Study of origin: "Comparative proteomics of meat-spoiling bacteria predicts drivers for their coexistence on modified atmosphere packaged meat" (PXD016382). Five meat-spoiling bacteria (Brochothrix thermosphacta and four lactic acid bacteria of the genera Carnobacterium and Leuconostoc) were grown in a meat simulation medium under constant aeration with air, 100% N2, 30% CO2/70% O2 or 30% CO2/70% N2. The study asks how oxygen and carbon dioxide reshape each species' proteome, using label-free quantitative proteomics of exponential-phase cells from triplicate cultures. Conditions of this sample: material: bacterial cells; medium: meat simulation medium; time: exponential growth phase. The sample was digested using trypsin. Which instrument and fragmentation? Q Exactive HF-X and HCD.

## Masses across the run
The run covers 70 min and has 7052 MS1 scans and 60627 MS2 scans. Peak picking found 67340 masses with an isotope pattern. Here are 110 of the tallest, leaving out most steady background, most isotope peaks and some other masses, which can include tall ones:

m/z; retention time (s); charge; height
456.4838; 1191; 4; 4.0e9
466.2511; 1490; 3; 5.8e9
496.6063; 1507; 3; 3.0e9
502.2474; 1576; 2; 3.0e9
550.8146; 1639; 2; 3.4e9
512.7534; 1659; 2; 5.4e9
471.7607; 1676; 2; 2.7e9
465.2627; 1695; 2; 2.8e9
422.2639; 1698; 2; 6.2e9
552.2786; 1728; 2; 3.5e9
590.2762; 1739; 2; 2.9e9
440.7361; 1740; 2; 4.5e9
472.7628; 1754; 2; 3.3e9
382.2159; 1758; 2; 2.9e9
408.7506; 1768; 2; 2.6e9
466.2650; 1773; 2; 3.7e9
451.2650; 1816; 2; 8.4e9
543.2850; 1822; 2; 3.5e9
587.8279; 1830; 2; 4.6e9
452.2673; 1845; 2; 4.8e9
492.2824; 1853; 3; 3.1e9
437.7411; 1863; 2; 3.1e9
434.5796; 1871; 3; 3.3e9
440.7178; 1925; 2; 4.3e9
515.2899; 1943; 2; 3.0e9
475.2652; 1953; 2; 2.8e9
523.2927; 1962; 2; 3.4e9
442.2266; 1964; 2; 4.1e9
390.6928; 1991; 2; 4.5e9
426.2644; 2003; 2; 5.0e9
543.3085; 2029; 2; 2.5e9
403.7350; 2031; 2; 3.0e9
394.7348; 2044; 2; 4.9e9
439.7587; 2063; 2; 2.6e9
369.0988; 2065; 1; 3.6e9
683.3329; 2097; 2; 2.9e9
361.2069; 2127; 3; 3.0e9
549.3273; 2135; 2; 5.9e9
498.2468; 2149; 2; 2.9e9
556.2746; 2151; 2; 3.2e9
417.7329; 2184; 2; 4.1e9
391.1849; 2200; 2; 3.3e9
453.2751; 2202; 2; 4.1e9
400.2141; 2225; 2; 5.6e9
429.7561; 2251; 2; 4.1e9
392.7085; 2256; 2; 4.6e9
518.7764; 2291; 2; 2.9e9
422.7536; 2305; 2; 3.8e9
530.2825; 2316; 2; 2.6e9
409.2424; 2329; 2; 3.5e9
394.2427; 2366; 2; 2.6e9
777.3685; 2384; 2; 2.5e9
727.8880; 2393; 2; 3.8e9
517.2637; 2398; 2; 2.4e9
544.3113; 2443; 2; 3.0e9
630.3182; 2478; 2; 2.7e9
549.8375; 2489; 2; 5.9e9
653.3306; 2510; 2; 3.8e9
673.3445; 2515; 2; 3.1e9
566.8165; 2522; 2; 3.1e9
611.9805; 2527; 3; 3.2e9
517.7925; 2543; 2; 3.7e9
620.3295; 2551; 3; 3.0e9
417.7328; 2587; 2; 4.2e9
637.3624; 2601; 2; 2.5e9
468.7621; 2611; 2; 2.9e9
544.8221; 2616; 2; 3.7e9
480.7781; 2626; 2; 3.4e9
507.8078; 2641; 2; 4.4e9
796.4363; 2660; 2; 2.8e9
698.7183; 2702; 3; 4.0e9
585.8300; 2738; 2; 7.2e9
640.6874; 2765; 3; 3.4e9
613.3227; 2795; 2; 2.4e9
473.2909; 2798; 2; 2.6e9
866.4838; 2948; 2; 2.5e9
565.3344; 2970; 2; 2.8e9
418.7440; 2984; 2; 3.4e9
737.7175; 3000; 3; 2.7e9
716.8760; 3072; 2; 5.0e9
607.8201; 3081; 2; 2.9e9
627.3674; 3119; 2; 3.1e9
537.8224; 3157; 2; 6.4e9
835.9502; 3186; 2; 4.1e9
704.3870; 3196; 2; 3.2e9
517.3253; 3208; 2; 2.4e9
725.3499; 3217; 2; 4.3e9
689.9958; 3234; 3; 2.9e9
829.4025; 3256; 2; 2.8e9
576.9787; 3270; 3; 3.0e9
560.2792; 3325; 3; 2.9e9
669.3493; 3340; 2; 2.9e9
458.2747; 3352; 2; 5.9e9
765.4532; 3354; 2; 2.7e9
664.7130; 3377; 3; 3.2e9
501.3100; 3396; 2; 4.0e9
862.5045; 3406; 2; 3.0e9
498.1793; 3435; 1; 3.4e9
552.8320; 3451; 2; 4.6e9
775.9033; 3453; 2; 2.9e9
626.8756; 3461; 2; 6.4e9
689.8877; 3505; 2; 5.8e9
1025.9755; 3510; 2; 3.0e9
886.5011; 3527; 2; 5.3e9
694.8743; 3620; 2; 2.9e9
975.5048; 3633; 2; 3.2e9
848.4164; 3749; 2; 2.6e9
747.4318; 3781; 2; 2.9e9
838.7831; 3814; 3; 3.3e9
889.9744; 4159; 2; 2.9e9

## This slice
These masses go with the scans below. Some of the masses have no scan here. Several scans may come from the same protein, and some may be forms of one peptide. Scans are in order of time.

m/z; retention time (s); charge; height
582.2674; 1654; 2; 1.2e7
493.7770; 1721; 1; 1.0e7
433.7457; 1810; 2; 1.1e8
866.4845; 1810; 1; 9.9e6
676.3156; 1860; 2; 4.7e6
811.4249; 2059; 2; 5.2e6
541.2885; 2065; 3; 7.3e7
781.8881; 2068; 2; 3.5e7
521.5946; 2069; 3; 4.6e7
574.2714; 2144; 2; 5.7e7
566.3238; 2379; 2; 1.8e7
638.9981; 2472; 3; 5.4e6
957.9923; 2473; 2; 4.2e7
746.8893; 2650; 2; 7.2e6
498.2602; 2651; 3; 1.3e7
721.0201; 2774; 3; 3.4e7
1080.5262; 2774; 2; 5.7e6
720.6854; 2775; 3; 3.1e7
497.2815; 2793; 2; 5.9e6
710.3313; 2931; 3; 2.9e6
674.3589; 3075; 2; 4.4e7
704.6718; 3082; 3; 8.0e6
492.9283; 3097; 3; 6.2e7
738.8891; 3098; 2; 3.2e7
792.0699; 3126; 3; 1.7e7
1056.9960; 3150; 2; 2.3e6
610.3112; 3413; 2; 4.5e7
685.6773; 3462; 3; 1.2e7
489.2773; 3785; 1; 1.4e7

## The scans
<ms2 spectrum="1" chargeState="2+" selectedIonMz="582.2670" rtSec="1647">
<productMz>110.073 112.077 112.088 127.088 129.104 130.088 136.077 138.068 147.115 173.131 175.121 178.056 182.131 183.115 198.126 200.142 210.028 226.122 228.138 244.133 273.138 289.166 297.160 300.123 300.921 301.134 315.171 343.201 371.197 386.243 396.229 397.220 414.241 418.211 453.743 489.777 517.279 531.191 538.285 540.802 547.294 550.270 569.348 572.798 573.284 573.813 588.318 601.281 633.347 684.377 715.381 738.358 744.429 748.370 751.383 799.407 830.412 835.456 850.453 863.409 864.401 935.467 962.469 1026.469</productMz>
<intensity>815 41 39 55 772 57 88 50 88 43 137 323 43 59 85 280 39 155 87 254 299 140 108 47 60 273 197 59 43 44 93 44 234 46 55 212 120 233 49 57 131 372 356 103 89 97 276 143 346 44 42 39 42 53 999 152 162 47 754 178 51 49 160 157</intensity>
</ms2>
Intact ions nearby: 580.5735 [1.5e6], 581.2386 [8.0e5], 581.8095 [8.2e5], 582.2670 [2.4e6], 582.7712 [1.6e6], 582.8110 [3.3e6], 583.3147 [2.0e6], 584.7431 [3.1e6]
Labelled peaks: 175.12 (y1 +R), 633.35 (y5), 748.37 (y6 +D), 863.41 (y7 +D), 1026.47 (y8 +Y), 301.13 (b2 +HY), 531.19 (b4 +DD), 569.35 (y5-CH4SO), 684.38 (y6-CH4SO), 799.41 (y7-CH4SO), 962.47 (y8-CH4SO), 273.14 (a2), 550.27 (prec-CH4SO 2+), 110.07 (H immonium), 112.09 (R-NH3 immonium), 136.08 (Y immonium)
Possible sequences:
- HYDDPM[Oxidation]TIR [99%]
From: Cysteine--tRNA ligase (cysS, A0AB35FZW8)

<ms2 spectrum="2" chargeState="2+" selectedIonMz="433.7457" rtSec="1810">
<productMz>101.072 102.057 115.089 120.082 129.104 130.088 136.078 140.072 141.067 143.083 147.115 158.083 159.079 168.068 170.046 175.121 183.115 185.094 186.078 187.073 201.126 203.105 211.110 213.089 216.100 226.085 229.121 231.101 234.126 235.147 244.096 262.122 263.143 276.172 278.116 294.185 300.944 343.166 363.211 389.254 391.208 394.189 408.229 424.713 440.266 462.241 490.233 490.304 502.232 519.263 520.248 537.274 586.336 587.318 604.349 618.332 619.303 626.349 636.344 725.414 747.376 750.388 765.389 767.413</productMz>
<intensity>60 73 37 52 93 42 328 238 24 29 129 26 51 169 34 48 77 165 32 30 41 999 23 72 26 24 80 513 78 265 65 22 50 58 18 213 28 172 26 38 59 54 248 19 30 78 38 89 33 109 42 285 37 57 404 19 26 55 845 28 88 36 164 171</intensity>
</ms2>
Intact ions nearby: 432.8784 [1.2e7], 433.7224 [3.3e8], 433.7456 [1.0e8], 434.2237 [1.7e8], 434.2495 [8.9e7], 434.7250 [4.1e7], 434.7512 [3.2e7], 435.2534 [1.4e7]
Labelled peaks: 175.12 (y1 +R), 276.17 (y2 +T), 389.25 (y3 +L), 490.30 (y4 +T), 604.35 (y5 +N), 767.41 (y6 +Y), 263.14 (b2 +VY), 586.34 (y5-H2O), 587.32 (y5-NH3), 750.39 (y6-NH3), 235.15 (a2), 136.08 (Y immonium)
Possible sequences:
- VYNTLTR [99%]
From: Cysteine--tRNA ligase (cysS, A0AB35FZW8)
Probably mixed in: TEVENFK [z=2] - 147.12 (y1), 231.10 (b2), 294.19 (y2), 408.23 (y3), 537.27 (y4), 636.34 (y5), 765.39 (y6)

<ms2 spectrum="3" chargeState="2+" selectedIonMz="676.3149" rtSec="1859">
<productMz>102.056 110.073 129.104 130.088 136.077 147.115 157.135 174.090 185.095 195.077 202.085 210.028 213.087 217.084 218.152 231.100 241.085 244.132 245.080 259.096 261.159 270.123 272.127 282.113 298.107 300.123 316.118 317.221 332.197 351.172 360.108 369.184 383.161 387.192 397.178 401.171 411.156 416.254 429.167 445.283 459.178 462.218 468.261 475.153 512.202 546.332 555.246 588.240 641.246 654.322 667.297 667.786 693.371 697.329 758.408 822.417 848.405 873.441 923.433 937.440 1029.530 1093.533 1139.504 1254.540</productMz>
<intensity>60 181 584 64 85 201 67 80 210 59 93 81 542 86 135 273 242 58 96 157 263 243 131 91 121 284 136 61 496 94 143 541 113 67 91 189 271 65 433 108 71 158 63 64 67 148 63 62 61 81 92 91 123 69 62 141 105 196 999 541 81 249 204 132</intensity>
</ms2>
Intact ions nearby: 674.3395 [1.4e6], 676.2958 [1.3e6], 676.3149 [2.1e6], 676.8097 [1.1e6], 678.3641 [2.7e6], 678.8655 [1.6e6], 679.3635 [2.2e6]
Labelled peaks: 147.12 (y1 +K), 261.16 (y2 +N), 332.20 (y3 +A), 445.28 (y4 +I), 546.33 (y5 +T), 693.37 (y6 +M[Oxidation]), 822.42 (y7 +E), 937.44 (y8 +D), 1093.53 (y10 +GV), 259.10 (b2 +EE), 316.12 (b3 +G), 129.10 (y1-H2O), 130.09 (y1-NH3), 244.13 (y2-NH3), 873.44 (y8-CH4SO), 1029.53 (y10-CH4SO), 241.09 (b2-H2O), 298.11 (b3-H2O), 397.18 (b4-H2O), 512.20 (b5-H2O), 641.25 (b6-H2O), 102.06 (a1), 231.10 (a2), 272.13 (int(GVD)), 401.17 (int(EGVD))
Possible sequences:
- EEGVDEM[Oxidation]TIANK [99%]
From: Cysteine--tRNA ligase (cysS, A0AB35FZW8)

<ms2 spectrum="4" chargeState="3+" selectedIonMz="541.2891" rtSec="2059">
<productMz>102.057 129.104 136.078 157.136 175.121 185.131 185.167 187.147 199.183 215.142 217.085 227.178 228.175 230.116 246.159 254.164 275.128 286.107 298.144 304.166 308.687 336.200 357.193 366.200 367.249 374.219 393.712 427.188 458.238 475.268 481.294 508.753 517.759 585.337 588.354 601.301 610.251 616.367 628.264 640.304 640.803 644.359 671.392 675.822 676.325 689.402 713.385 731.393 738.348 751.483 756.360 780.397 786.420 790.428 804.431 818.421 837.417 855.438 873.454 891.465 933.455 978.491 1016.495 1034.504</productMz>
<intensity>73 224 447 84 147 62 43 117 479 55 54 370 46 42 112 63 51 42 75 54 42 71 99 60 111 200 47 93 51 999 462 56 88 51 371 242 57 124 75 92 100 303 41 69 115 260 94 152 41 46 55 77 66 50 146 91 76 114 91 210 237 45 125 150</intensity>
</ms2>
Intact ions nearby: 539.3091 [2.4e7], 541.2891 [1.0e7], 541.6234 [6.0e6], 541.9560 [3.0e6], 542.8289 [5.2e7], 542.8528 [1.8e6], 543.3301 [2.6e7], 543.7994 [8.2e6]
Labelled peaks: 175.12 (y1 +R), 246.16 (y2 +A), 374.22 (y3 +Q), 475.27 (y4 +T), 588.35 (y5 +L), 689.40 (y6 +T), 804.43 (y7 +D), 891.47 (y8 +S), 978.49 (y9 +S), 254.16 (b2 +RP), 367.25 (b3 +I), 481.29 (b4 +N), 644.36 (b5 +Y), 731.39 (b6 +S), 366.20 (b6 2+), 818.42 (b7 +S), 933.46 (b8 +D), 1034.50 (b9 +T), 517.76 (b9 2+), 357.19 (y3-NH3), 458.24 (y4-NH3), 671.39 (y6-H2O), 336.20 (y6-H2O 2+), 786.42 (y7-H2O), 393.71 (y7-H2O 2+), 873.45 (y8-H2O), 713.39 (b6-H2O), 1016.50 (b9-H2O), 508.75 (b9-H2O 2+), 616.37 (a5), 790.43 (a7), 187.15 (int(TL-CO)), 215.14 (int(TL)), 217.09 (int(DT)), 230.12 (int(TQ)), 136.08 (Y immonium)
Possible sequences:
- RPINYSSDTLTQAR [99%]
From: Cysteine--tRNA ligase (cysS, A0AB35FZW8)

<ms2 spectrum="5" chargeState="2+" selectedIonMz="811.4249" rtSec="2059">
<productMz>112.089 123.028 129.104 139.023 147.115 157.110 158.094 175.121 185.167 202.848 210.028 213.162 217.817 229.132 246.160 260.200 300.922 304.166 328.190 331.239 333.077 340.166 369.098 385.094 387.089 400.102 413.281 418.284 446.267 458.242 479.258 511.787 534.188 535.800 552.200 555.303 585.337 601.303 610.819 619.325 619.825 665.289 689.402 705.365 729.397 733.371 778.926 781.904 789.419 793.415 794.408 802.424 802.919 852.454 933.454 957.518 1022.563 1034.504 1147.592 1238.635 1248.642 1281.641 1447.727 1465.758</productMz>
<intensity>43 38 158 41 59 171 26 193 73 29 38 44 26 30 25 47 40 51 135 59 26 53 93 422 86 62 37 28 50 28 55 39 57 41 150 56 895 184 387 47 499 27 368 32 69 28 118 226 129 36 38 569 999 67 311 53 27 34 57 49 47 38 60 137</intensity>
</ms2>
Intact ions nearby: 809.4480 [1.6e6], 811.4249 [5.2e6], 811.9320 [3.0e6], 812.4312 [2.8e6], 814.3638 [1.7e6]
The same neutral mass as scan 4, at another charge and at about the same time. Shared peaks include scan 4's b8, b9, y1, y2 and y6.
Labelled peaks: 175.12 (y1 +R), 246.16 (y2 +A), 689.40 (y6), 1465.76 (y13), 733.37 (y13 2+), 933.45 (b8), 1034.50 (b9 +T), 1147.59 (b10 +L), 1248.64 (b11 +T), 1447.73 (b13 +QA), 157.11 (y1-H2O), 158.09 (y1-NH3), 229.13 (y2-NH3), 458.24 (y4-NH3), 802.42 (prec-H2O 2+), 802.92 (prec-NH3 2+), 112.09 (R-NH3 immonium)
Possible sequences:
- RPINYSSDTLTQAR [90%]
From: Cysteine--tRNA ligase (cysS, A0AB35FZW8)

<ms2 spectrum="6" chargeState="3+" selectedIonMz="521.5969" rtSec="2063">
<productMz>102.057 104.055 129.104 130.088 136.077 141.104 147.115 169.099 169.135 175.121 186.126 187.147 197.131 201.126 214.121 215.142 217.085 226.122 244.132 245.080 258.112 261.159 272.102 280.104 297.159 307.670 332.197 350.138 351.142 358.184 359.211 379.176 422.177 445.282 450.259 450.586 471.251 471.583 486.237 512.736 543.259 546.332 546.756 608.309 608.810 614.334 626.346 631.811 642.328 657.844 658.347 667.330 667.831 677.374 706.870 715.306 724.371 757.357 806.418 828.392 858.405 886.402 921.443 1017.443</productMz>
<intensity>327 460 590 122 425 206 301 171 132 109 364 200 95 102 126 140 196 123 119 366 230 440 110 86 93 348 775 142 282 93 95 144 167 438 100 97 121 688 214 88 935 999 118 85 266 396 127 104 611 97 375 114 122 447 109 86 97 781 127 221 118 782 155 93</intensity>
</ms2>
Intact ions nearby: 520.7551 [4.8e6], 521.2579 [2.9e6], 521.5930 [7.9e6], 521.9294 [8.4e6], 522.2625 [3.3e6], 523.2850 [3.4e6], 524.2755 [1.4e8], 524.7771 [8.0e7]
Against scan 3, this peptide measures about 211.15 Da heavier. Shared peaks include that scan's y1, y2, y3, y4 and y5.
Labelled peaks: 147.12 (y1 +K), 261.16 (y2 +N), 332.20 (y3 +A), 445.28 (y4 +I), 546.33 (y5 +T), 677.37 (y6 +M), 806.42 (y7 +E), 921.44 (y8 +D), 486.24 (b4), 543.26 (b5 +G), 642.33 (b6 +V), 757.36 (b7 +D), 886.40 (b8 +E), 1017.44 (b9 +M), 129.10 (y1-H2O), 130.09 (y1-NH3), 244.13 (y2-NH3), 614.33 (a6), 858.41 (a8), 187.15 (int(TI-CO)), 197.13 (int(TI-H2O)), 215.14 (int(TI)), 217.09 (int(DE-CO)), 245.08 (int(DE)), 102.06 (E immonium), 104.06 (M immonium)
Possible sequences:
- AREEGVDEMTIANK [99%]
From: Cysteine--tRNA ligase (cysS, A0AB35FZW8)

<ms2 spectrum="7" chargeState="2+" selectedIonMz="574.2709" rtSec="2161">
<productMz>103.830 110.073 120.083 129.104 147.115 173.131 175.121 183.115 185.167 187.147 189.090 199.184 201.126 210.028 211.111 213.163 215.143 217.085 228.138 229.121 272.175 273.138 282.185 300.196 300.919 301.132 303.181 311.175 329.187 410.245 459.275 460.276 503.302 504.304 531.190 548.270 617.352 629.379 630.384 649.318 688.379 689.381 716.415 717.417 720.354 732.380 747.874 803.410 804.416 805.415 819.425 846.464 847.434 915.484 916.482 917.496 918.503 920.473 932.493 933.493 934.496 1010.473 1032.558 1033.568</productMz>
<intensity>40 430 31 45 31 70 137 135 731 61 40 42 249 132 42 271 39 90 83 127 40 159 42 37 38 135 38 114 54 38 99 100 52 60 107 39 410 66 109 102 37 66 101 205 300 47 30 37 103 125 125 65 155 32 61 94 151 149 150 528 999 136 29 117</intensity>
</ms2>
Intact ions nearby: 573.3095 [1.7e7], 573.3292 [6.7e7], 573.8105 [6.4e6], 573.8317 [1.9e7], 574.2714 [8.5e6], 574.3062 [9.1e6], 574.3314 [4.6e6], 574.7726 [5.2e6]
Relative to scan 1, the neutral mass is about 15.99 Da lighter. Shared peaks include scan 1's b2, b4 and y1. Shifted by that mass: scan 1's y5 to 617.35, y6 to 732.38, y8 to 1010.47.
Labelled peaks: 175.12 (y1 +R), 617.35 (y5), 732.38 (y6 +D), 1010.47 (y8 +YD), 301.13 (b2 +HY), 531.19 (b4 +DD), 273.14 (a2), 110.07 (H immonium)
Possible sequences:
- HYDDPMTIR [99%]
From: Cysteine--tRNA ligase (cysS, A0AB35FZW8)
Probably mixed in: GAVTVATNMAGR [z=2] - 228.14 (b3), 303.18 (y3), 329.19 (b4), 548.27 (y5), 649.32 (y6), 720.35 (y7), 819.43 (y8), 920.47 (y9)

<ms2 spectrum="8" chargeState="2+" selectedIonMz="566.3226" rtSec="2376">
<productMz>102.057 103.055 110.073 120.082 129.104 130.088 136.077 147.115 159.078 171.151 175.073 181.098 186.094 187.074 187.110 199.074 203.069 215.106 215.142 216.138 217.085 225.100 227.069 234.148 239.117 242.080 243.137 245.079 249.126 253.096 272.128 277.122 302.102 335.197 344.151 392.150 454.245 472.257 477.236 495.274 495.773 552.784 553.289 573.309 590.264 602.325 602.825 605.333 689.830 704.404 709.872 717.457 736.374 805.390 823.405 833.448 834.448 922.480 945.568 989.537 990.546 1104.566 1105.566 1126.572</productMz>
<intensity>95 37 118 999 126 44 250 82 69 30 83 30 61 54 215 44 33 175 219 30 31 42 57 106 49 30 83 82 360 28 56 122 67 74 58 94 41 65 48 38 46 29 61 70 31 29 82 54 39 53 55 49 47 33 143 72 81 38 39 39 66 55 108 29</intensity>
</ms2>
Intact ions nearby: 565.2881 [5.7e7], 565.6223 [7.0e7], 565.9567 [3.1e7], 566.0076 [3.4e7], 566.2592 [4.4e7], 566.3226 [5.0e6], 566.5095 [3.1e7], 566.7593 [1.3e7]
Labelled peaks: 147.12 (y1 +K), 717.46 (y6), 945.57 (y8 +DL), 187.07 (b2 +DA), 302.10 (b3 +D), 129.10 (y1-H2O), 130.09 (y1-NH3), 159.08 (a2), 102.06 (E immonium)
Possible sequences:
- DADLEVTIKK [90%]
From: Cysteine--tRNA ligase (cysS, A0AB35FZW8)

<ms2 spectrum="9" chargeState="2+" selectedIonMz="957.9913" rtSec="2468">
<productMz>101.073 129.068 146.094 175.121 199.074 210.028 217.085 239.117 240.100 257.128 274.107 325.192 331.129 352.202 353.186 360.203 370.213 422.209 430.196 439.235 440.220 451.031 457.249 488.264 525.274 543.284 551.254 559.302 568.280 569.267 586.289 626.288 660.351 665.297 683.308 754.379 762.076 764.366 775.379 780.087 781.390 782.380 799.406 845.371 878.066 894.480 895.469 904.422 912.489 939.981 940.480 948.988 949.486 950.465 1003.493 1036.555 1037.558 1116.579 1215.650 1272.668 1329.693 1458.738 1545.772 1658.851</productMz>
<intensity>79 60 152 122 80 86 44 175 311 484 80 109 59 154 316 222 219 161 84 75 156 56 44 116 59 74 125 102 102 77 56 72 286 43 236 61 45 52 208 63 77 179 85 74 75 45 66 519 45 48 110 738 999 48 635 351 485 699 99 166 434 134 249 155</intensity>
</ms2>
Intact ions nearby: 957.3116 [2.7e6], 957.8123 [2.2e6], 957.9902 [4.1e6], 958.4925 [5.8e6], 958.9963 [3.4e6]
Labelled peaks: 175.12 (y1 +R), 360.20 (y3 +GQ), 488.26 (y4 +Q), 559.30 (y5 +A), 660.35 (y6 +T), 775.38 (y7 +D), 904.42 (y8 +E), 1003.49 (y9 +V), 1116.58 (y10 +I), 1215.65 (y11 +V), 1272.67 (y12 +G), 1329.69 (y13 +G), 1458.74 (y14 +E), 1545.77 (y15 +S), 1658.85 (y16 +L), 257.13 (b2 +QQ), 370.21 (b3 +L), 457.25 (b4 +S), 586.29 (b5 +E), 799.41 (b8 +GGV), 912.49 (b9 +I), 239.12 (b2-H2O), 240.10 (b2-NH3), 352.20 (b3-H2O), 353.19 (b3-NH3), 439.24 (b4-H2O), 440.22 (b4-NH3), 568.28 (b5-H2O), 569.27 (b5-NH3), 626.29 (b6-NH3), 683.31 (b7-NH3), 781.39 (b8-H2O), 782.38 (b8-NH3), 894.48 (b9-H2O), 895.47 (b9-NH3), 101.07 (a1), 948.99 (prec-H2O 2+), 949.49 (prec-NH3 2+), 199.07 (int(SE-H2O)), 217.09 (int(SE)), 274.11 (int(SEG)), 331.13 (int(SEGG))
Possible sequences:
- QQLSEGGVIVEDTAQGQR [99%]
From: Cysteine--tRNA ligase (cysS, A0AB35FZW8)

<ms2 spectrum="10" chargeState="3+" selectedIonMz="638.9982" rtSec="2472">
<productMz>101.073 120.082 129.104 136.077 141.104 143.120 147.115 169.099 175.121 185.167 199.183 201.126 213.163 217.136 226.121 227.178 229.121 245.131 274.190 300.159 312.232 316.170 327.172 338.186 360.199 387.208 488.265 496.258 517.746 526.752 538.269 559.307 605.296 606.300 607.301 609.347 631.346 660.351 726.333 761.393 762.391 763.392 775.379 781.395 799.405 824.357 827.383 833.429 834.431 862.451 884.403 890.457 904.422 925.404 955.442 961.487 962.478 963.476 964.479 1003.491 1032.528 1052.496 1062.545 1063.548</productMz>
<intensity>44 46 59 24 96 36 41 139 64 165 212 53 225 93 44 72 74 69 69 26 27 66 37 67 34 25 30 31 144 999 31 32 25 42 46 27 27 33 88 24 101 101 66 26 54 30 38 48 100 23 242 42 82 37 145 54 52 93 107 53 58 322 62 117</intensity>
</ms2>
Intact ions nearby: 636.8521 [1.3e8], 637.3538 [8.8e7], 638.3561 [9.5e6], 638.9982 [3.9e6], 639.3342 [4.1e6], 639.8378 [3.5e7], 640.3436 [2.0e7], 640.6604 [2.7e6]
The same neutral mass as scan 9, in a different charge state and at about the same time. Shared peaks include scan 9's b8, y1, y4, y5, y6, y7, y8 and y9.
Labelled peaks: 175.12 (y1 +R), 488.27 (y4 +QGQ), 559.31 (y5 +A), 660.35 (y6 +T), 775.38 (y7 +D), 904.42 (y8 +E), 1003.49 (y9 +V), 799.41 (b8), 781.40 (b8-H2O), 101.07 (a1)
Possible sequences:
- QQLSEGGVIVEDTAQGQR [90%]
From: Cysteine--tRNA ligase (cysS, A0AB35FZW8)

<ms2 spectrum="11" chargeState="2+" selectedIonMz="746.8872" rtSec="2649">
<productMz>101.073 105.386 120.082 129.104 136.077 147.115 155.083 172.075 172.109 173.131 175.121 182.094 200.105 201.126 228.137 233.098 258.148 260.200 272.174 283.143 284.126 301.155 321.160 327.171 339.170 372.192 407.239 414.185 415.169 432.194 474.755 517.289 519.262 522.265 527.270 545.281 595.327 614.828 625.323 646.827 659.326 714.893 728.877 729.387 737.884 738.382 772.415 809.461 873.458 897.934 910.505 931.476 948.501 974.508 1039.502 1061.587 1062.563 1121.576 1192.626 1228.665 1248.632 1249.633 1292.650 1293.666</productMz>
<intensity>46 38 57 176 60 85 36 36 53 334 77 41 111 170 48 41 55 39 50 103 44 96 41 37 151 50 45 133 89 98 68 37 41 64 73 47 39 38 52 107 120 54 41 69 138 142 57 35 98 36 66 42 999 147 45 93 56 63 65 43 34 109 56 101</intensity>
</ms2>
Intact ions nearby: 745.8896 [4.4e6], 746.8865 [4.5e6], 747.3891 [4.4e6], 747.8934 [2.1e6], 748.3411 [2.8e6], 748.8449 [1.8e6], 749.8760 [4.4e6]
Labelled peaks: 147.12 (y1 +K), 260.20 (y2 +L), 407.24 (y3 +M[Oxidation]), 522.27 (y4 +D), 659.33 (y5 +H), 772.42 (y6 +I), 873.46 (y7 +T), 974.51 (y8 +T), 1121.58 (y9 +F), 1292.65 (y11 +GN), 646.83 (y11 2+), 201.13 (b2 +SL), 258.15 (b3 +G), 372.19 (b4 +N), 519.26 (b5 +F), 129.10 (y1-H2O), 595.33 (y5-CH4SO), 809.46 (y7-CH4SO), 910.51 (y8-CH4SO), 614.83 (y11-CH4SO 2+), 173.13 (a2), 737.88 (prec-H2O 2+), 120.08 (F immonium), 738.38 (prec-H2O 2+ isotope)
Possible sequences:
- SLGNFTTIHDM[Oxidation]LK [99%]
From: Cysteine--tRNA ligase (cysS, A0AB35FZW8)

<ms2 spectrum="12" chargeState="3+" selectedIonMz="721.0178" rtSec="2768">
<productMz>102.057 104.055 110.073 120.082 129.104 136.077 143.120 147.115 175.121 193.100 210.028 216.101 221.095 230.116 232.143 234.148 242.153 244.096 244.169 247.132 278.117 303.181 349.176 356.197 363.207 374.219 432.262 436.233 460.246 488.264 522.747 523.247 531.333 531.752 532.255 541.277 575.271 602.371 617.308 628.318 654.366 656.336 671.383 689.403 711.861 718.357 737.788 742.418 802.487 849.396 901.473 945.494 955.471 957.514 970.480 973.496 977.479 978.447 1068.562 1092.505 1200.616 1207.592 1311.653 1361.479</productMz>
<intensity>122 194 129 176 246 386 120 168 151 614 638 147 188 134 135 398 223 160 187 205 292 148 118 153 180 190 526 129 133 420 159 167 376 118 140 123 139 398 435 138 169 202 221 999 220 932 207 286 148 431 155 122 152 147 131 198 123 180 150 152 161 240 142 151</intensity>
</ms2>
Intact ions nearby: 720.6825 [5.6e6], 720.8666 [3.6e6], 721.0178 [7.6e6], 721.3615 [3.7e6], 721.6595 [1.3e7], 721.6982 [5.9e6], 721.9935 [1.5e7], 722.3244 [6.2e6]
Labelled peaks: 175.12 (y1 +R), 232.14 (y2 +G), 303.18 (y3 +A), 374.22 (y4 +A), 488.26 (y5 +N), 617.31 (y6 +E), 718.36 (y7 +T), 849.40 (y8 +M), 978.45 (y9 +E), 628.32 (y17 3+), 970.48 (y18 2+ +G), 221.10 (b2 +GY), 278.12 (b3 +G), 955.47 (b9), 1068.56 (b10 +L), 1311.65 (b12 +NE), 193.10 (a2), 102.06 (E immonium), 104.06 (M immonium), 110.07 (H immonium), 136.08 (Y immonium)
Possible sequences:
- GYGILAHQDLNEMTENAAGR as its M+1 isotope [99%]
From: Cysteine--tRNA ligase (cysS, A0AB35FZW8)

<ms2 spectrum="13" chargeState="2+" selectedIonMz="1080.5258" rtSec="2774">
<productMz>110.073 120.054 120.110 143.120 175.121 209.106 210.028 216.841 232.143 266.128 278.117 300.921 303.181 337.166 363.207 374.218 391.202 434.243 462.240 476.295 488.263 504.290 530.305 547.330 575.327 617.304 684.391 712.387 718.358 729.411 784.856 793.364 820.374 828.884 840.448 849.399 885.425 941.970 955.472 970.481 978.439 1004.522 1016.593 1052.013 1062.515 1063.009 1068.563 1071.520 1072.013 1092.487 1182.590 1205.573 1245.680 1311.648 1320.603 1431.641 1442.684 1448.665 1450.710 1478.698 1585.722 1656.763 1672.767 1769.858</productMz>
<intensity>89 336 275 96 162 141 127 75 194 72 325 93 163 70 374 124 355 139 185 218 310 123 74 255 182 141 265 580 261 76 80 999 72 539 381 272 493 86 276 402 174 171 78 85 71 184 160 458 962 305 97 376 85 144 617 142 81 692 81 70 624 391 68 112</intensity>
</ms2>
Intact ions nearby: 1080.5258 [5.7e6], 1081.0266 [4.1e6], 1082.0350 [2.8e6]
Labelled peaks: 175.12 (y1 +R), 232.14 (y2 +G), 303.18 (y3 +A), 374.22 (y4 +A), 488.26 (y5 +N), 617.30 (y6 +E), 718.36 (y7 +T), 849.40 (y8 +M), 978.44 (y9 +E), 1092.49 (y10 +N), 1205.57 (y11 +L), 1320.60 (y12 +D), 1448.67 (y13 +Q), 1585.72 (y14 +H), 793.36 (y14 2+), 1656.76 (y15 +A), 828.88 (y15 2+), 1769.86 (y16 +L), 885.43 (y16 2+), 941.97 (y17 2+ +I), 970.48 (y18 2+ +G), 1052.01 (y19 2+ +Y), 278.12 (b3 +GYG), 391.20 (b4 +I), 504.29 (b5 +L), 575.33 (b6 +A), 712.39 (b7 +H), 840.45 (b8 +Q), 955.47 (b9 +D), 1068.56 (b10 +L), 1311.65 (b12 +NE), 1442.68 (b13 +M), 1431.64 (y13-NH3), 784.86 (y14-NH3 2+), 820.37 (y15-NH3 2+), 363.21 (a4), 476.30 (a5), 547.33 (a6), 684.39 (a7), 1071.52 (prec-H2O 2+), 1072.01 (prec-NH3 2+), 209.11 (int(AH)), 266.13 (int(HQ)), 337.17 (int(AHQ)), 110.07 (H immonium)
Possible sequences:
- GYGILAHQDLNEMTENAAGR [99%]
From: Cysteine--tRNA ligase (cysS, A0AB35FZW8)

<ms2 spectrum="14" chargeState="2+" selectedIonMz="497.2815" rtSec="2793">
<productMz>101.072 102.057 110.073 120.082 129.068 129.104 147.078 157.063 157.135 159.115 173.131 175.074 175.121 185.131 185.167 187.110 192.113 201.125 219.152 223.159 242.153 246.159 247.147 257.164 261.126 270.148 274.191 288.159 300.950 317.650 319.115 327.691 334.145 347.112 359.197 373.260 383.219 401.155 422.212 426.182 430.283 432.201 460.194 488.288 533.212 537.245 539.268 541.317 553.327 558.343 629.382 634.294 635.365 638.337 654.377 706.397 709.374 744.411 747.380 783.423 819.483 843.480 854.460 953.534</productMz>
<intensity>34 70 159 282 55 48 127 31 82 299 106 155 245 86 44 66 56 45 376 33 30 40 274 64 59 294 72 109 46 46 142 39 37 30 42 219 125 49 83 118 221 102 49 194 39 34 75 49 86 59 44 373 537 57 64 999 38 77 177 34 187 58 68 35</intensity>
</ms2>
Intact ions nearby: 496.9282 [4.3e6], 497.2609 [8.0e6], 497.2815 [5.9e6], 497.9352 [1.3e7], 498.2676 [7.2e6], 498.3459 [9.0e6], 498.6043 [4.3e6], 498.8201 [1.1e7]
Labelled peaks: 175.12 (y1 +R), 274.19 (y2 +V), 373.26 (y3 +V), 488.29 (y4 +D), 635.37 (y5 +F), 706.40 (y6 +A), 819.48 (y7 +I), 175.07 (b2 +SS), 288.16 (b3 +I), 359.20 (b4 +A), 257.16 (y2-NH3), 157.06 (b2-H2O), 270.15 (b3-H2O), 147.08 (a2), 334.15 (int(AFD)), 120.08 (F immonium)
Possible sequences:
- SSIAFDVVR [90%]
From: Cysteine--tRNA ligase (cysS, A0AB35FZW8)

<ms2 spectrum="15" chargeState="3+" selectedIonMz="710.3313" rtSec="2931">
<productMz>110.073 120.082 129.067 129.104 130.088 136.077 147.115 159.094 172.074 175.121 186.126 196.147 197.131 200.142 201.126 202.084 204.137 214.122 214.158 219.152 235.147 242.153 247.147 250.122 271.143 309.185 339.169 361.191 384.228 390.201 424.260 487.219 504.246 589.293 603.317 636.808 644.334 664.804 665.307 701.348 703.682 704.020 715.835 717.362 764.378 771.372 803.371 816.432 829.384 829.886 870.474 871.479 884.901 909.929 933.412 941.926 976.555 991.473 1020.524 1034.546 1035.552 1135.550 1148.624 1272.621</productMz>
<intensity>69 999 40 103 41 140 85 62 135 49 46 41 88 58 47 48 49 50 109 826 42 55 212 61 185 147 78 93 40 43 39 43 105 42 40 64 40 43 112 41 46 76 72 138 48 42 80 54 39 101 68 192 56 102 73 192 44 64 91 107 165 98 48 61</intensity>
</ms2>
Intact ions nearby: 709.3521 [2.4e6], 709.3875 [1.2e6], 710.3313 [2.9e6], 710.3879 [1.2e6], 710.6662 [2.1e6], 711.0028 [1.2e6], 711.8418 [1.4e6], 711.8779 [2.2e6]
Labelled peaks: 147.12 (y1 +K), 390.20 (y3 +NE), 504.25 (y4 +N), 603.32 (y5 +V), 717.36 (y6 +N), 816.43 (y7 +V), 1020.52 (y9 +GF), 1135.55 (y10 +N[Deamidated]), 1272.62 (y11 +H), 636.81 (y11 2+), 803.37 (y13 2+ +WM[Oxidation]), 884.90 (y14 2+ +Y), 941.93 (y15 2+ +N), 247.15 (b2 +FV), 361.19 (b3 +N), 129.10 (y1-H2O), 130.09 (y1-NH3), 487.22 (y4-NH3), 771.37 (y13-CH4SO 2+), 909.93 (y15-CH4SO 2+), 933.41 (y15-NH3 2+), 219.15 (a2), 186.13 (int(VN-CO)), 214.12 (int(VN)), 110.07 (H immonium), 120.08 (F immonium), 136.08 (Y immonium), 159.09 (W immonium)
Possible sequences:
- FVNYWM[Oxidation]HN[Deamidated]GFVNVNNEK [70%]
- FVNYW[Oxidation]MHN[Deamidated]GFVNVNNEK [25%]
Positional isomers that this scan does not fully resolve.
From: Cysteine--tRNA ligase (cysS, A0AB35FZW8)

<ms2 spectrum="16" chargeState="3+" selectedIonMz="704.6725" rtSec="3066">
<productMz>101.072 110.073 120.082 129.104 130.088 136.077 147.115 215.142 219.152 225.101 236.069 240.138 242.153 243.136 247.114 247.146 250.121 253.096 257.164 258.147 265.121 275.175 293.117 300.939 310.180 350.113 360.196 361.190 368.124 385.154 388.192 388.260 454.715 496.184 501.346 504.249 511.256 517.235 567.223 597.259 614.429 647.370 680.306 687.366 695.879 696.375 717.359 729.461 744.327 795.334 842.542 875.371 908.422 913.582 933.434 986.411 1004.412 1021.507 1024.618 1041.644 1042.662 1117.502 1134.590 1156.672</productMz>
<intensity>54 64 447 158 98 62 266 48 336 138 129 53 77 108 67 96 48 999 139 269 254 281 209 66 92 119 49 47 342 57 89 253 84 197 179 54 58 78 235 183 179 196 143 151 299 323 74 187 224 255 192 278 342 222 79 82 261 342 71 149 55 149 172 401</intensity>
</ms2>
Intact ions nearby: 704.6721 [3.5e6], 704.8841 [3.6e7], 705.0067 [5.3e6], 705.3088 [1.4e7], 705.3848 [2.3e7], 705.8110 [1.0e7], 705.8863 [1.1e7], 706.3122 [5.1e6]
Labelled peaks: 147.12 (y1 +K), 504.25 (y4 +NNE), 717.36 (y6 +NV), 933.43 (y15 2+), 247.15 (b2 +FV), 361.19 (b3 +N), 129.10 (y1-H2O), 130.09 (y1-NH3), 258.15 (y2-H2O), 219.15 (a2), 110.07 (H immonium), 120.08 (F immonium), 136.08 (Y immonium)
Possible sequences:
- FVNYWMHNGFVNVNNEK [90%]
From: Cysteine--tRNA ligase (cysS, A0AB35FZW8)
Probably mixed in: DHDQAIDILLQK [z=2] - 253.10 (b2), 275.18 (y2), 368.12 (b3), 388.26 (y3), 496.18 (b4), 501.35 (y4), 567.22 (b5), 614.43 (y5), 680.31 (b6), 729.46 (y6), 795.33 (b7), 842.54 (y7), 908.42 (b8), 913.58 (y8), 1021.51 (b9), 1041.64 (y9), 1134.59 (b10), 1156.67 (y10)

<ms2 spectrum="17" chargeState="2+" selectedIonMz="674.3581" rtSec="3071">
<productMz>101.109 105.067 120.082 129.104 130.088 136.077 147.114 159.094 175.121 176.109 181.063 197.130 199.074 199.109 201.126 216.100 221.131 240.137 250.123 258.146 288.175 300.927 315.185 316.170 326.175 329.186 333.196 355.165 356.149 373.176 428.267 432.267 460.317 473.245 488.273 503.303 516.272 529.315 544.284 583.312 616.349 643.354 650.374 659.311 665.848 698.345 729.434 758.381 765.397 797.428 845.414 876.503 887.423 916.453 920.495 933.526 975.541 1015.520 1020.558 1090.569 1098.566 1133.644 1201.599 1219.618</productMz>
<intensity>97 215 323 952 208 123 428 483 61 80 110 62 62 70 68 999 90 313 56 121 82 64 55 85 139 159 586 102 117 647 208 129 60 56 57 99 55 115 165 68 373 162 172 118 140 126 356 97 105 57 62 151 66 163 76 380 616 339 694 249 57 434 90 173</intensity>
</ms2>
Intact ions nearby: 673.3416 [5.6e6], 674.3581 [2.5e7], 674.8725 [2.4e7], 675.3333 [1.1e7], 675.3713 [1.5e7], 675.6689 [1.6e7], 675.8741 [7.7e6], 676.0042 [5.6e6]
Labelled peaks: 147.11 (y1 +K), 333.20 (y2 +W), 432.27 (y3 +V), 503.30 (y4 +A), 650.37 (y5 +F), 765.40 (y6 +D), 975.54 (y8 +PI), 488.27 (y8 2+), 1090.57 (y9 +D), 1219.62 (y10 +E), 258.15 (b2 +KE), 373.18 (b3 +D), 583.31 (b5 +PI), 698.35 (b6 +D), 845.41 (b7 +F), 916.45 (b8 +A), 1015.52 (b9 +V), 1201.60 (b10 +W), 129.10 (y1-H2O), 130.09 (y1-NH3), 315.19 (y2-H2O), 316.17 (y2-NH3), 240.14 (b2-H2O), 355.17 (b3-H2O), 356.15 (b3-NH3), 101.11 (a1), 665.85 (prec-NH3 2+), 326.18 (int(DPI)), 473.25 (int(PIDF)), 544.28 (int(PIDFA)), 643.35 (int(PIDFAV)), 120.08 (F immonium), 159.09 (W immonium)
Possible sequences:
- KEDPIDFAVWK [99%]
From: Cysteine--tRNA ligase (cysS, A0AB35FZW8)
Probably mixed in: SQLSGFLSTPVGR [z=2] - 175.12 (y1), 216.10 (b2), 329.19 (b3), 428.27 (y4), 529.32 (y5), 616.35 (y6), 729.43 (y7), 876.50 (y8), 933.53 (y9), 1020.56 (y10), 1133.64 (y11)

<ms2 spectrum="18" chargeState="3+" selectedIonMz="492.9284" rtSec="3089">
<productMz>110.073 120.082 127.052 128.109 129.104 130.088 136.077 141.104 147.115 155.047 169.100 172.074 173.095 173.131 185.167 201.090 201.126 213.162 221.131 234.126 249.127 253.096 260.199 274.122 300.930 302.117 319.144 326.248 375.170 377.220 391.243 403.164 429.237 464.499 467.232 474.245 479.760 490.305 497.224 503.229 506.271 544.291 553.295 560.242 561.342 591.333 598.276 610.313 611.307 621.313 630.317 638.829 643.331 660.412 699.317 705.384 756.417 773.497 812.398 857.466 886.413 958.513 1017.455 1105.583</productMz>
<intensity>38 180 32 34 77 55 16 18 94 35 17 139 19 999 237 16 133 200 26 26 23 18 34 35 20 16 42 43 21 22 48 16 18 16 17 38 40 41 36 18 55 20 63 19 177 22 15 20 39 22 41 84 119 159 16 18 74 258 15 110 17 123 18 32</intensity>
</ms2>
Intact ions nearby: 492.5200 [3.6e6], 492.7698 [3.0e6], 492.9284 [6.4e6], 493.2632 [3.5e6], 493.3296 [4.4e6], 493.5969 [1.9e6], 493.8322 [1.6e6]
Relative to scan 11, this peptide measures about 16.00 Da lighter. The peaks in common include scan 11's b2, y1 and y2. Shifted by that mass: that scan's y3 to 391.24, y4 to 506.27, y5 to 643.33, y6 to 756.42, y7 to 857.47.
Labelled peaks: 147.12 (y1 +K), 260.20 (y2 +L), 391.24 (y3 +M), 506.27 (y4 +D), 643.33 (y5 +H), 756.42 (y6 +I), 857.47 (y7 +T), 429.24 (y7 2+), 958.51 (y8 +T), 479.76 (y8 2+), 1105.58 (y9 +F), 553.30 (y9 2+), 610.31 (y10 2+ +N), 638.83 (y11 2+ +G), 201.13 (b2 +SL), 129.10 (y1-H2O), 130.09 (y1-NH3), 544.29 (y9-H2O 2+), 630.32 (y11-NH3 2+), 173.13 (a2), 172.07 (int(GN)), 221.13 (int(FT-CO)), 249.13 (int(FT)), 253.10 (int(HD)), 319.14 (int(GNF)), 467.23 (int(TIHD)), 497.22 (int(IHDM)), 110.07 (H immonium), 120.08 (F immonium)
Possible sequences:
- SLGNFTTIHDMLK [99%]
From: Cysteine--tRNA ligase (cysS, A0AB35FZW8)
Probably mixed in: LVIVALTTR [z=2] - 213.16 (b2), 326.25 (b3), 377.22 (y3), 490.31 (y4), 561.34 (y5), 660.41 (y6), 773.50 (y7)

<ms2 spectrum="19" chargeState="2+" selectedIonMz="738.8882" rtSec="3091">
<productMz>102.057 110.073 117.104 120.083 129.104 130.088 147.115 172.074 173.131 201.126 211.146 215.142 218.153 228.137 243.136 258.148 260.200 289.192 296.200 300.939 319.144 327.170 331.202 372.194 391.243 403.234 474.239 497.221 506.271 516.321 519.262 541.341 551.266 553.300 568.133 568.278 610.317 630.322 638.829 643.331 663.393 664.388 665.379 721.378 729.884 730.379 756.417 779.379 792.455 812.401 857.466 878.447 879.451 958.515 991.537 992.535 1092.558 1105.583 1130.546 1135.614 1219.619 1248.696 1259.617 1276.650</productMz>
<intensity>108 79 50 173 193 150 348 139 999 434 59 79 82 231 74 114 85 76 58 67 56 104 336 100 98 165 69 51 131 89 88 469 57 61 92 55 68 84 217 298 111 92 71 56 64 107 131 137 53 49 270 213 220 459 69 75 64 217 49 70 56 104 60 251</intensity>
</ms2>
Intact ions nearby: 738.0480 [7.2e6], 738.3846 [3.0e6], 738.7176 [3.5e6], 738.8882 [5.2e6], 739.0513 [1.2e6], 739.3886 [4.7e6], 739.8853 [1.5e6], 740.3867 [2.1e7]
Same neutral mass as scan 18, in a different charge state and at about the same time. Shared peaks include that scan's y5, y6, y7, y8, y9, y9 2+, y10 2+ and y11 2+.
Labelled peaks: 147.12 (y1 +K), 260.20 (y2 +L), 391.24 (y3 +M), 506.27 (y4 +D), 643.33 (y5 +H), 756.42 (y6 +I), 857.47 (y7 +T), 958.52 (y8 +T), 1105.58 (y9 +F), 553.30 (y9 2+), 1219.62 (y10 +N), 610.32 (y10 2+), 1276.65 (y11 +G), 638.83 (y11 2+), 201.13 (b2 +SL), 258.15 (b3 +G), 372.19 (b4 +N), 519.26 (b5 +F), 129.10 (y1-H2O), 130.09 (y1-NH3), 1259.62 (y11-NH3), 630.32 (y11-NH3 2+), 173.13 (a2), 729.88 (prec-H2O 2+), 730.38 (prec-NH3 2+), 172.07 (int(GN)), 215.14 (int(TI)), 319.14 (int(GNF)), 497.22 (int(IHDM)), 110.07 (H immonium), 120.08 (F immonium)
Possible sequences:
- SLGNFTTIHDMLK [99%]
From: Cysteine--tRNA ligase (cysS, A0AB35FZW8)
Probably mixed in: LGEHNIDVLEGNEQFINAAK [z=3] - 218.15 (y2), 289.19 (y3), 403.23 (y4), 516.32 (y5), 551.27 (b5), 663.39 (y6), 779.38 (b7), 878.45 (b8), 991.54 (b9)

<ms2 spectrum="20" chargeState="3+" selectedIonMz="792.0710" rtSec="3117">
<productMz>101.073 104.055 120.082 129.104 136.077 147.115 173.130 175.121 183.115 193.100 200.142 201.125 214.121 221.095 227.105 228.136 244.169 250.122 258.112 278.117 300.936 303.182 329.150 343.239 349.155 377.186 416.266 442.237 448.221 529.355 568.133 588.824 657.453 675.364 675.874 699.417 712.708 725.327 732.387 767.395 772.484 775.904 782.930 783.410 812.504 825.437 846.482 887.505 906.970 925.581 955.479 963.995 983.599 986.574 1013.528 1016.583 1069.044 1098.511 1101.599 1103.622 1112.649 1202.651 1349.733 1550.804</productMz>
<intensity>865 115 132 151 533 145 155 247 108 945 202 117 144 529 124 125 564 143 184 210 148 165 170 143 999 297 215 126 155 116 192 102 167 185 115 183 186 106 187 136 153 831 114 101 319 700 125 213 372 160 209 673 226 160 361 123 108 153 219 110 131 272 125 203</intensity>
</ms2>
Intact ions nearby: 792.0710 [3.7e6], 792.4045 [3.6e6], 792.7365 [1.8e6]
Labelled peaks: 175.12 (y1 +R), 303.18 (y2 +Q), 416.27 (y3 +I), 529.36 (y4 +I), 657.45 (y5 +K), 772.48 (y6 +D), 887.51 (y7 +D), 986.57 (y8 +V), 1101.60 (y9 +D), 1202.65 (y10 +T), 1349.73 (y11 +F), 675.36 (y11 2+), 732.39 (y12 2+ +N), 1550.80 (y13 +S), 775.90 (y13 2+), 825.44 (y14 2+ +V), 906.97 (y15 2+ +Y), 964.00 (y16 2+ +N), 1013.53 (y17 2+ +V), 221.10 (b2 +GY), 349.16 (b3 +Q), 448.22 (b4 +V), 725.33 (b6 +NY), 767.40 (y13-NH3 2+), 955.48 (y16-NH3 2+), 1069.04 (y18-NH3 2+), 193.10 (a2), 200.14 (int(QV-CO)), 214.12 (int(VN)), 228.14 (int(QV)), 250.12 (int(NY-CO)), 278.12 (int(NY)), 377.19 (int(VNY)), 101.07 (Q immonium), 120.08 (F immonium), 136.08 (Y immonium)
Possible sequences:
- GYQVNYVSNFTDVDDKIIQR [99%]
From: Cysteine--tRNA ligase (cysS, A0AB35FZW8)

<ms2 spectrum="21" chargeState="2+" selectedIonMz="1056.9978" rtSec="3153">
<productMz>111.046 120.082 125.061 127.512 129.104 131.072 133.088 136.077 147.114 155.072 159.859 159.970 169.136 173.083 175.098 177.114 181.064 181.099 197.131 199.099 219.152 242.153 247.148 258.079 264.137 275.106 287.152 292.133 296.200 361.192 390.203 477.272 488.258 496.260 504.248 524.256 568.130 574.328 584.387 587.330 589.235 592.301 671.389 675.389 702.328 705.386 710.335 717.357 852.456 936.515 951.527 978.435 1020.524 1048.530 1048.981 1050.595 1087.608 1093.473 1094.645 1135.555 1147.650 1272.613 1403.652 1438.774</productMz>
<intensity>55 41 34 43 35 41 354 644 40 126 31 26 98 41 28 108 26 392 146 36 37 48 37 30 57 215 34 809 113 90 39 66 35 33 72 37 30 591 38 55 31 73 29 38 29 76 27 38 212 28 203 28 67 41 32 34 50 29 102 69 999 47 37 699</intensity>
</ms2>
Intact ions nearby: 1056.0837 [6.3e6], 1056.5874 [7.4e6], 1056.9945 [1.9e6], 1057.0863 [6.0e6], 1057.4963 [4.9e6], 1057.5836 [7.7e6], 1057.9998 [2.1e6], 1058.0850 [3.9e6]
Against scan 16, the neutral mass is about 0.99 Da heavier. The peaks in common include scan 16's b2, b3, y1, y4 and y6.
Labelled peaks: 147.11 (y1 +K), 390.20 (y3 +NE), 504.25 (y4 +N), 717.36 (y6 +NV), 1020.52 (y9 +GFV), 1135.56 (y10 +N[Deamidated]), 1272.61 (y11 +H), 1403.65 (y12 +M), 702.33 (y12 2+), 247.15 (b2 +FV), 361.19 (b3 +N), 524.26 (b4 +Y), 710.34 (b5 +W), 978.44 (b7 +MH), 1093.47 (b8 +N[Deamidated]), 129.10 (y1-H2O), 219.15 (a2), 496.26 (a4), 120.08 (F immonium), 136.08 (Y immonium)
Possible sequences:
- FVNYWMHN[Deamidated]GFVNVNNEK [98%]
From: Cysteine--tRNA ligase (cysS, A0AB35FZW8)

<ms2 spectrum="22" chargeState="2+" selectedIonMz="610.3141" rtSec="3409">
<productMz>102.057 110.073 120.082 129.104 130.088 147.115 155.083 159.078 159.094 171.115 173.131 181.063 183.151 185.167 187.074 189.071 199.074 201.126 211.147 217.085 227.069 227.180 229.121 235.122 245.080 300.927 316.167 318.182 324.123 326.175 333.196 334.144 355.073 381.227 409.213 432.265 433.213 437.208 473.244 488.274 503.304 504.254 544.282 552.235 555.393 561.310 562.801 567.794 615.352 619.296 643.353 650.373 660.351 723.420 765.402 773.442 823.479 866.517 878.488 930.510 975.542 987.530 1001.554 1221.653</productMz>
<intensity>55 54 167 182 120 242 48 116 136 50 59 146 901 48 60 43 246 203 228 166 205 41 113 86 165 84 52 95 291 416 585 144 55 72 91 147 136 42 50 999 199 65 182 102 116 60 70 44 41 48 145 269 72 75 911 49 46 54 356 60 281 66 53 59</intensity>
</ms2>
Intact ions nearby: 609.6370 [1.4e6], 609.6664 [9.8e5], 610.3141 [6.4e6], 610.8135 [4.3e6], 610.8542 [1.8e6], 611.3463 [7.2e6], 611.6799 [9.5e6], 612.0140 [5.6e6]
Relative to scan 17, this peptide measures about 128.09 Da lighter. The peaks in common include that scan's y1, y2, y3, y4, y5, y6, y8 and y8 2+. Moved by the same mass: scan 17's b3 to 245.08 (b2 here).
Labelled peaks: 147.12 (y1 +K), 333.20 (y2 +W), 432.27 (y3 +V), 503.30 (y4 +A), 650.37 (y5 +F), 765.40 (y6 +D), 878.49 (y7 +I), 975.54 (y8 +P), 488.27 (y8 2+), 245.08 (b2 +ED), 129.10 (y1-H2O), 130.09 (y1-NH3), 316.17 (y2-NH3), 227.07 (b2-H2O), 324.12 (b3-H2O), 437.21 (b4-H2O), 552.24 (b5-H2O), 102.06 (a1), 217.09 (a2), 171.12 (int(AV)), 183.15 (int(PI-CO)), 201.13 (int(ID-CO)), 211.15 (int(PI)), 229.12 (int(ID)), 318.18 (int(FAV)), 326.18 (int(DPI)), 334.14 (int(DFA)), 433.21 (int(DFAV)), 473.24 (int(PIDF)), 544.28 (int(PIDFA)), 643.35 (int(PIDFAV)), 120.08 (F immonium), 159.09 (W immonium)
Possible sequences:
- EDPIDFAVWK [99%]
From: Cysteine--tRNA ligase (cysS, A0AB35FZW8)

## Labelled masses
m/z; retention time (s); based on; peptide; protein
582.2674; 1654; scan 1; HYDDPM[Oxidation]TIR; cysS
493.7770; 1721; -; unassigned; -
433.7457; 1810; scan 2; VYNTLTR; cysS
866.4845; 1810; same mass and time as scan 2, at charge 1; VYNTLTR; cysS
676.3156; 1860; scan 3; EEGVDEM[Oxidation]TIANK; cysS
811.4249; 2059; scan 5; RPINYSSDTLTQAR; cysS
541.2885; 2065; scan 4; RPINYSSDTLTQAR; cysS
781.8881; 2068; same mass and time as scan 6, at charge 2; AREEGVDEMTIANK; cysS
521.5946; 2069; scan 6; AREEGVDEMTIANK; cysS
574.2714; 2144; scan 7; HYDDPMTIR; cysS
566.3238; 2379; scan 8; DADLEVTIKK; cysS
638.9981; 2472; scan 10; QQLSEGGVIVEDTAQGQR; cysS
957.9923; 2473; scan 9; QQLSEGGVIVEDTAQGQR; cysS
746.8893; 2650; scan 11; SLGNFTTIHDM[Oxidation]LK; cysS
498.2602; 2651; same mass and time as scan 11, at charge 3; SLGNFTTIHDM[Oxidation]LK; cysS
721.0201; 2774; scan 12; GYGILAHQDLNEMTENAAGR as its M+1 isotope; cysS
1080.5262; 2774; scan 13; GYGILAHQDLNEMTENAAGR; cysS
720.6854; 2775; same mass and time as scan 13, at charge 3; GYGILAHQDLNEMTENAAGR; cysS
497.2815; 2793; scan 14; SSIAFDVVR; cysS
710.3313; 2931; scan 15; FVNYWM[Oxidation]HN[Deamidated]GFVNVNNEK (site uncertain); cysS
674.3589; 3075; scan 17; KEDPIDFAVWK; cysS
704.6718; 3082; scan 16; FVNYWMHNGFVNVNNEK; cysS
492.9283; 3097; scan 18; SLGNFTTIHDMLK; cysS
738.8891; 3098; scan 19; SLGNFTTIHDMLK; cysS
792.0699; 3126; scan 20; GYQVNYVSNFTDVDDKIIQR; cysS
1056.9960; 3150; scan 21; FVNYWMHN[Deamidated]GFVNVNNEK; cysS
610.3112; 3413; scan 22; EDPIDFAVWK; cysS
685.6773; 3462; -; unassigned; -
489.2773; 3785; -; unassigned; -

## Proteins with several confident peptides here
- Scans 1, 2, 3, 4, 5, 6, 7, 8, 9, 10, 11, 12, 13, 14, 15, 16, 17, 18, 19, 20, 21 and 22: 14 peptides of Cysteine--tRNA ligase (cysS, A0AB35FZW8). These scans cover residues 4-10, 43-51, 58-91, 150-169, 178-188, 254-270, 274-295, 305-318, 343-352 and 448-465 of its 469 residues.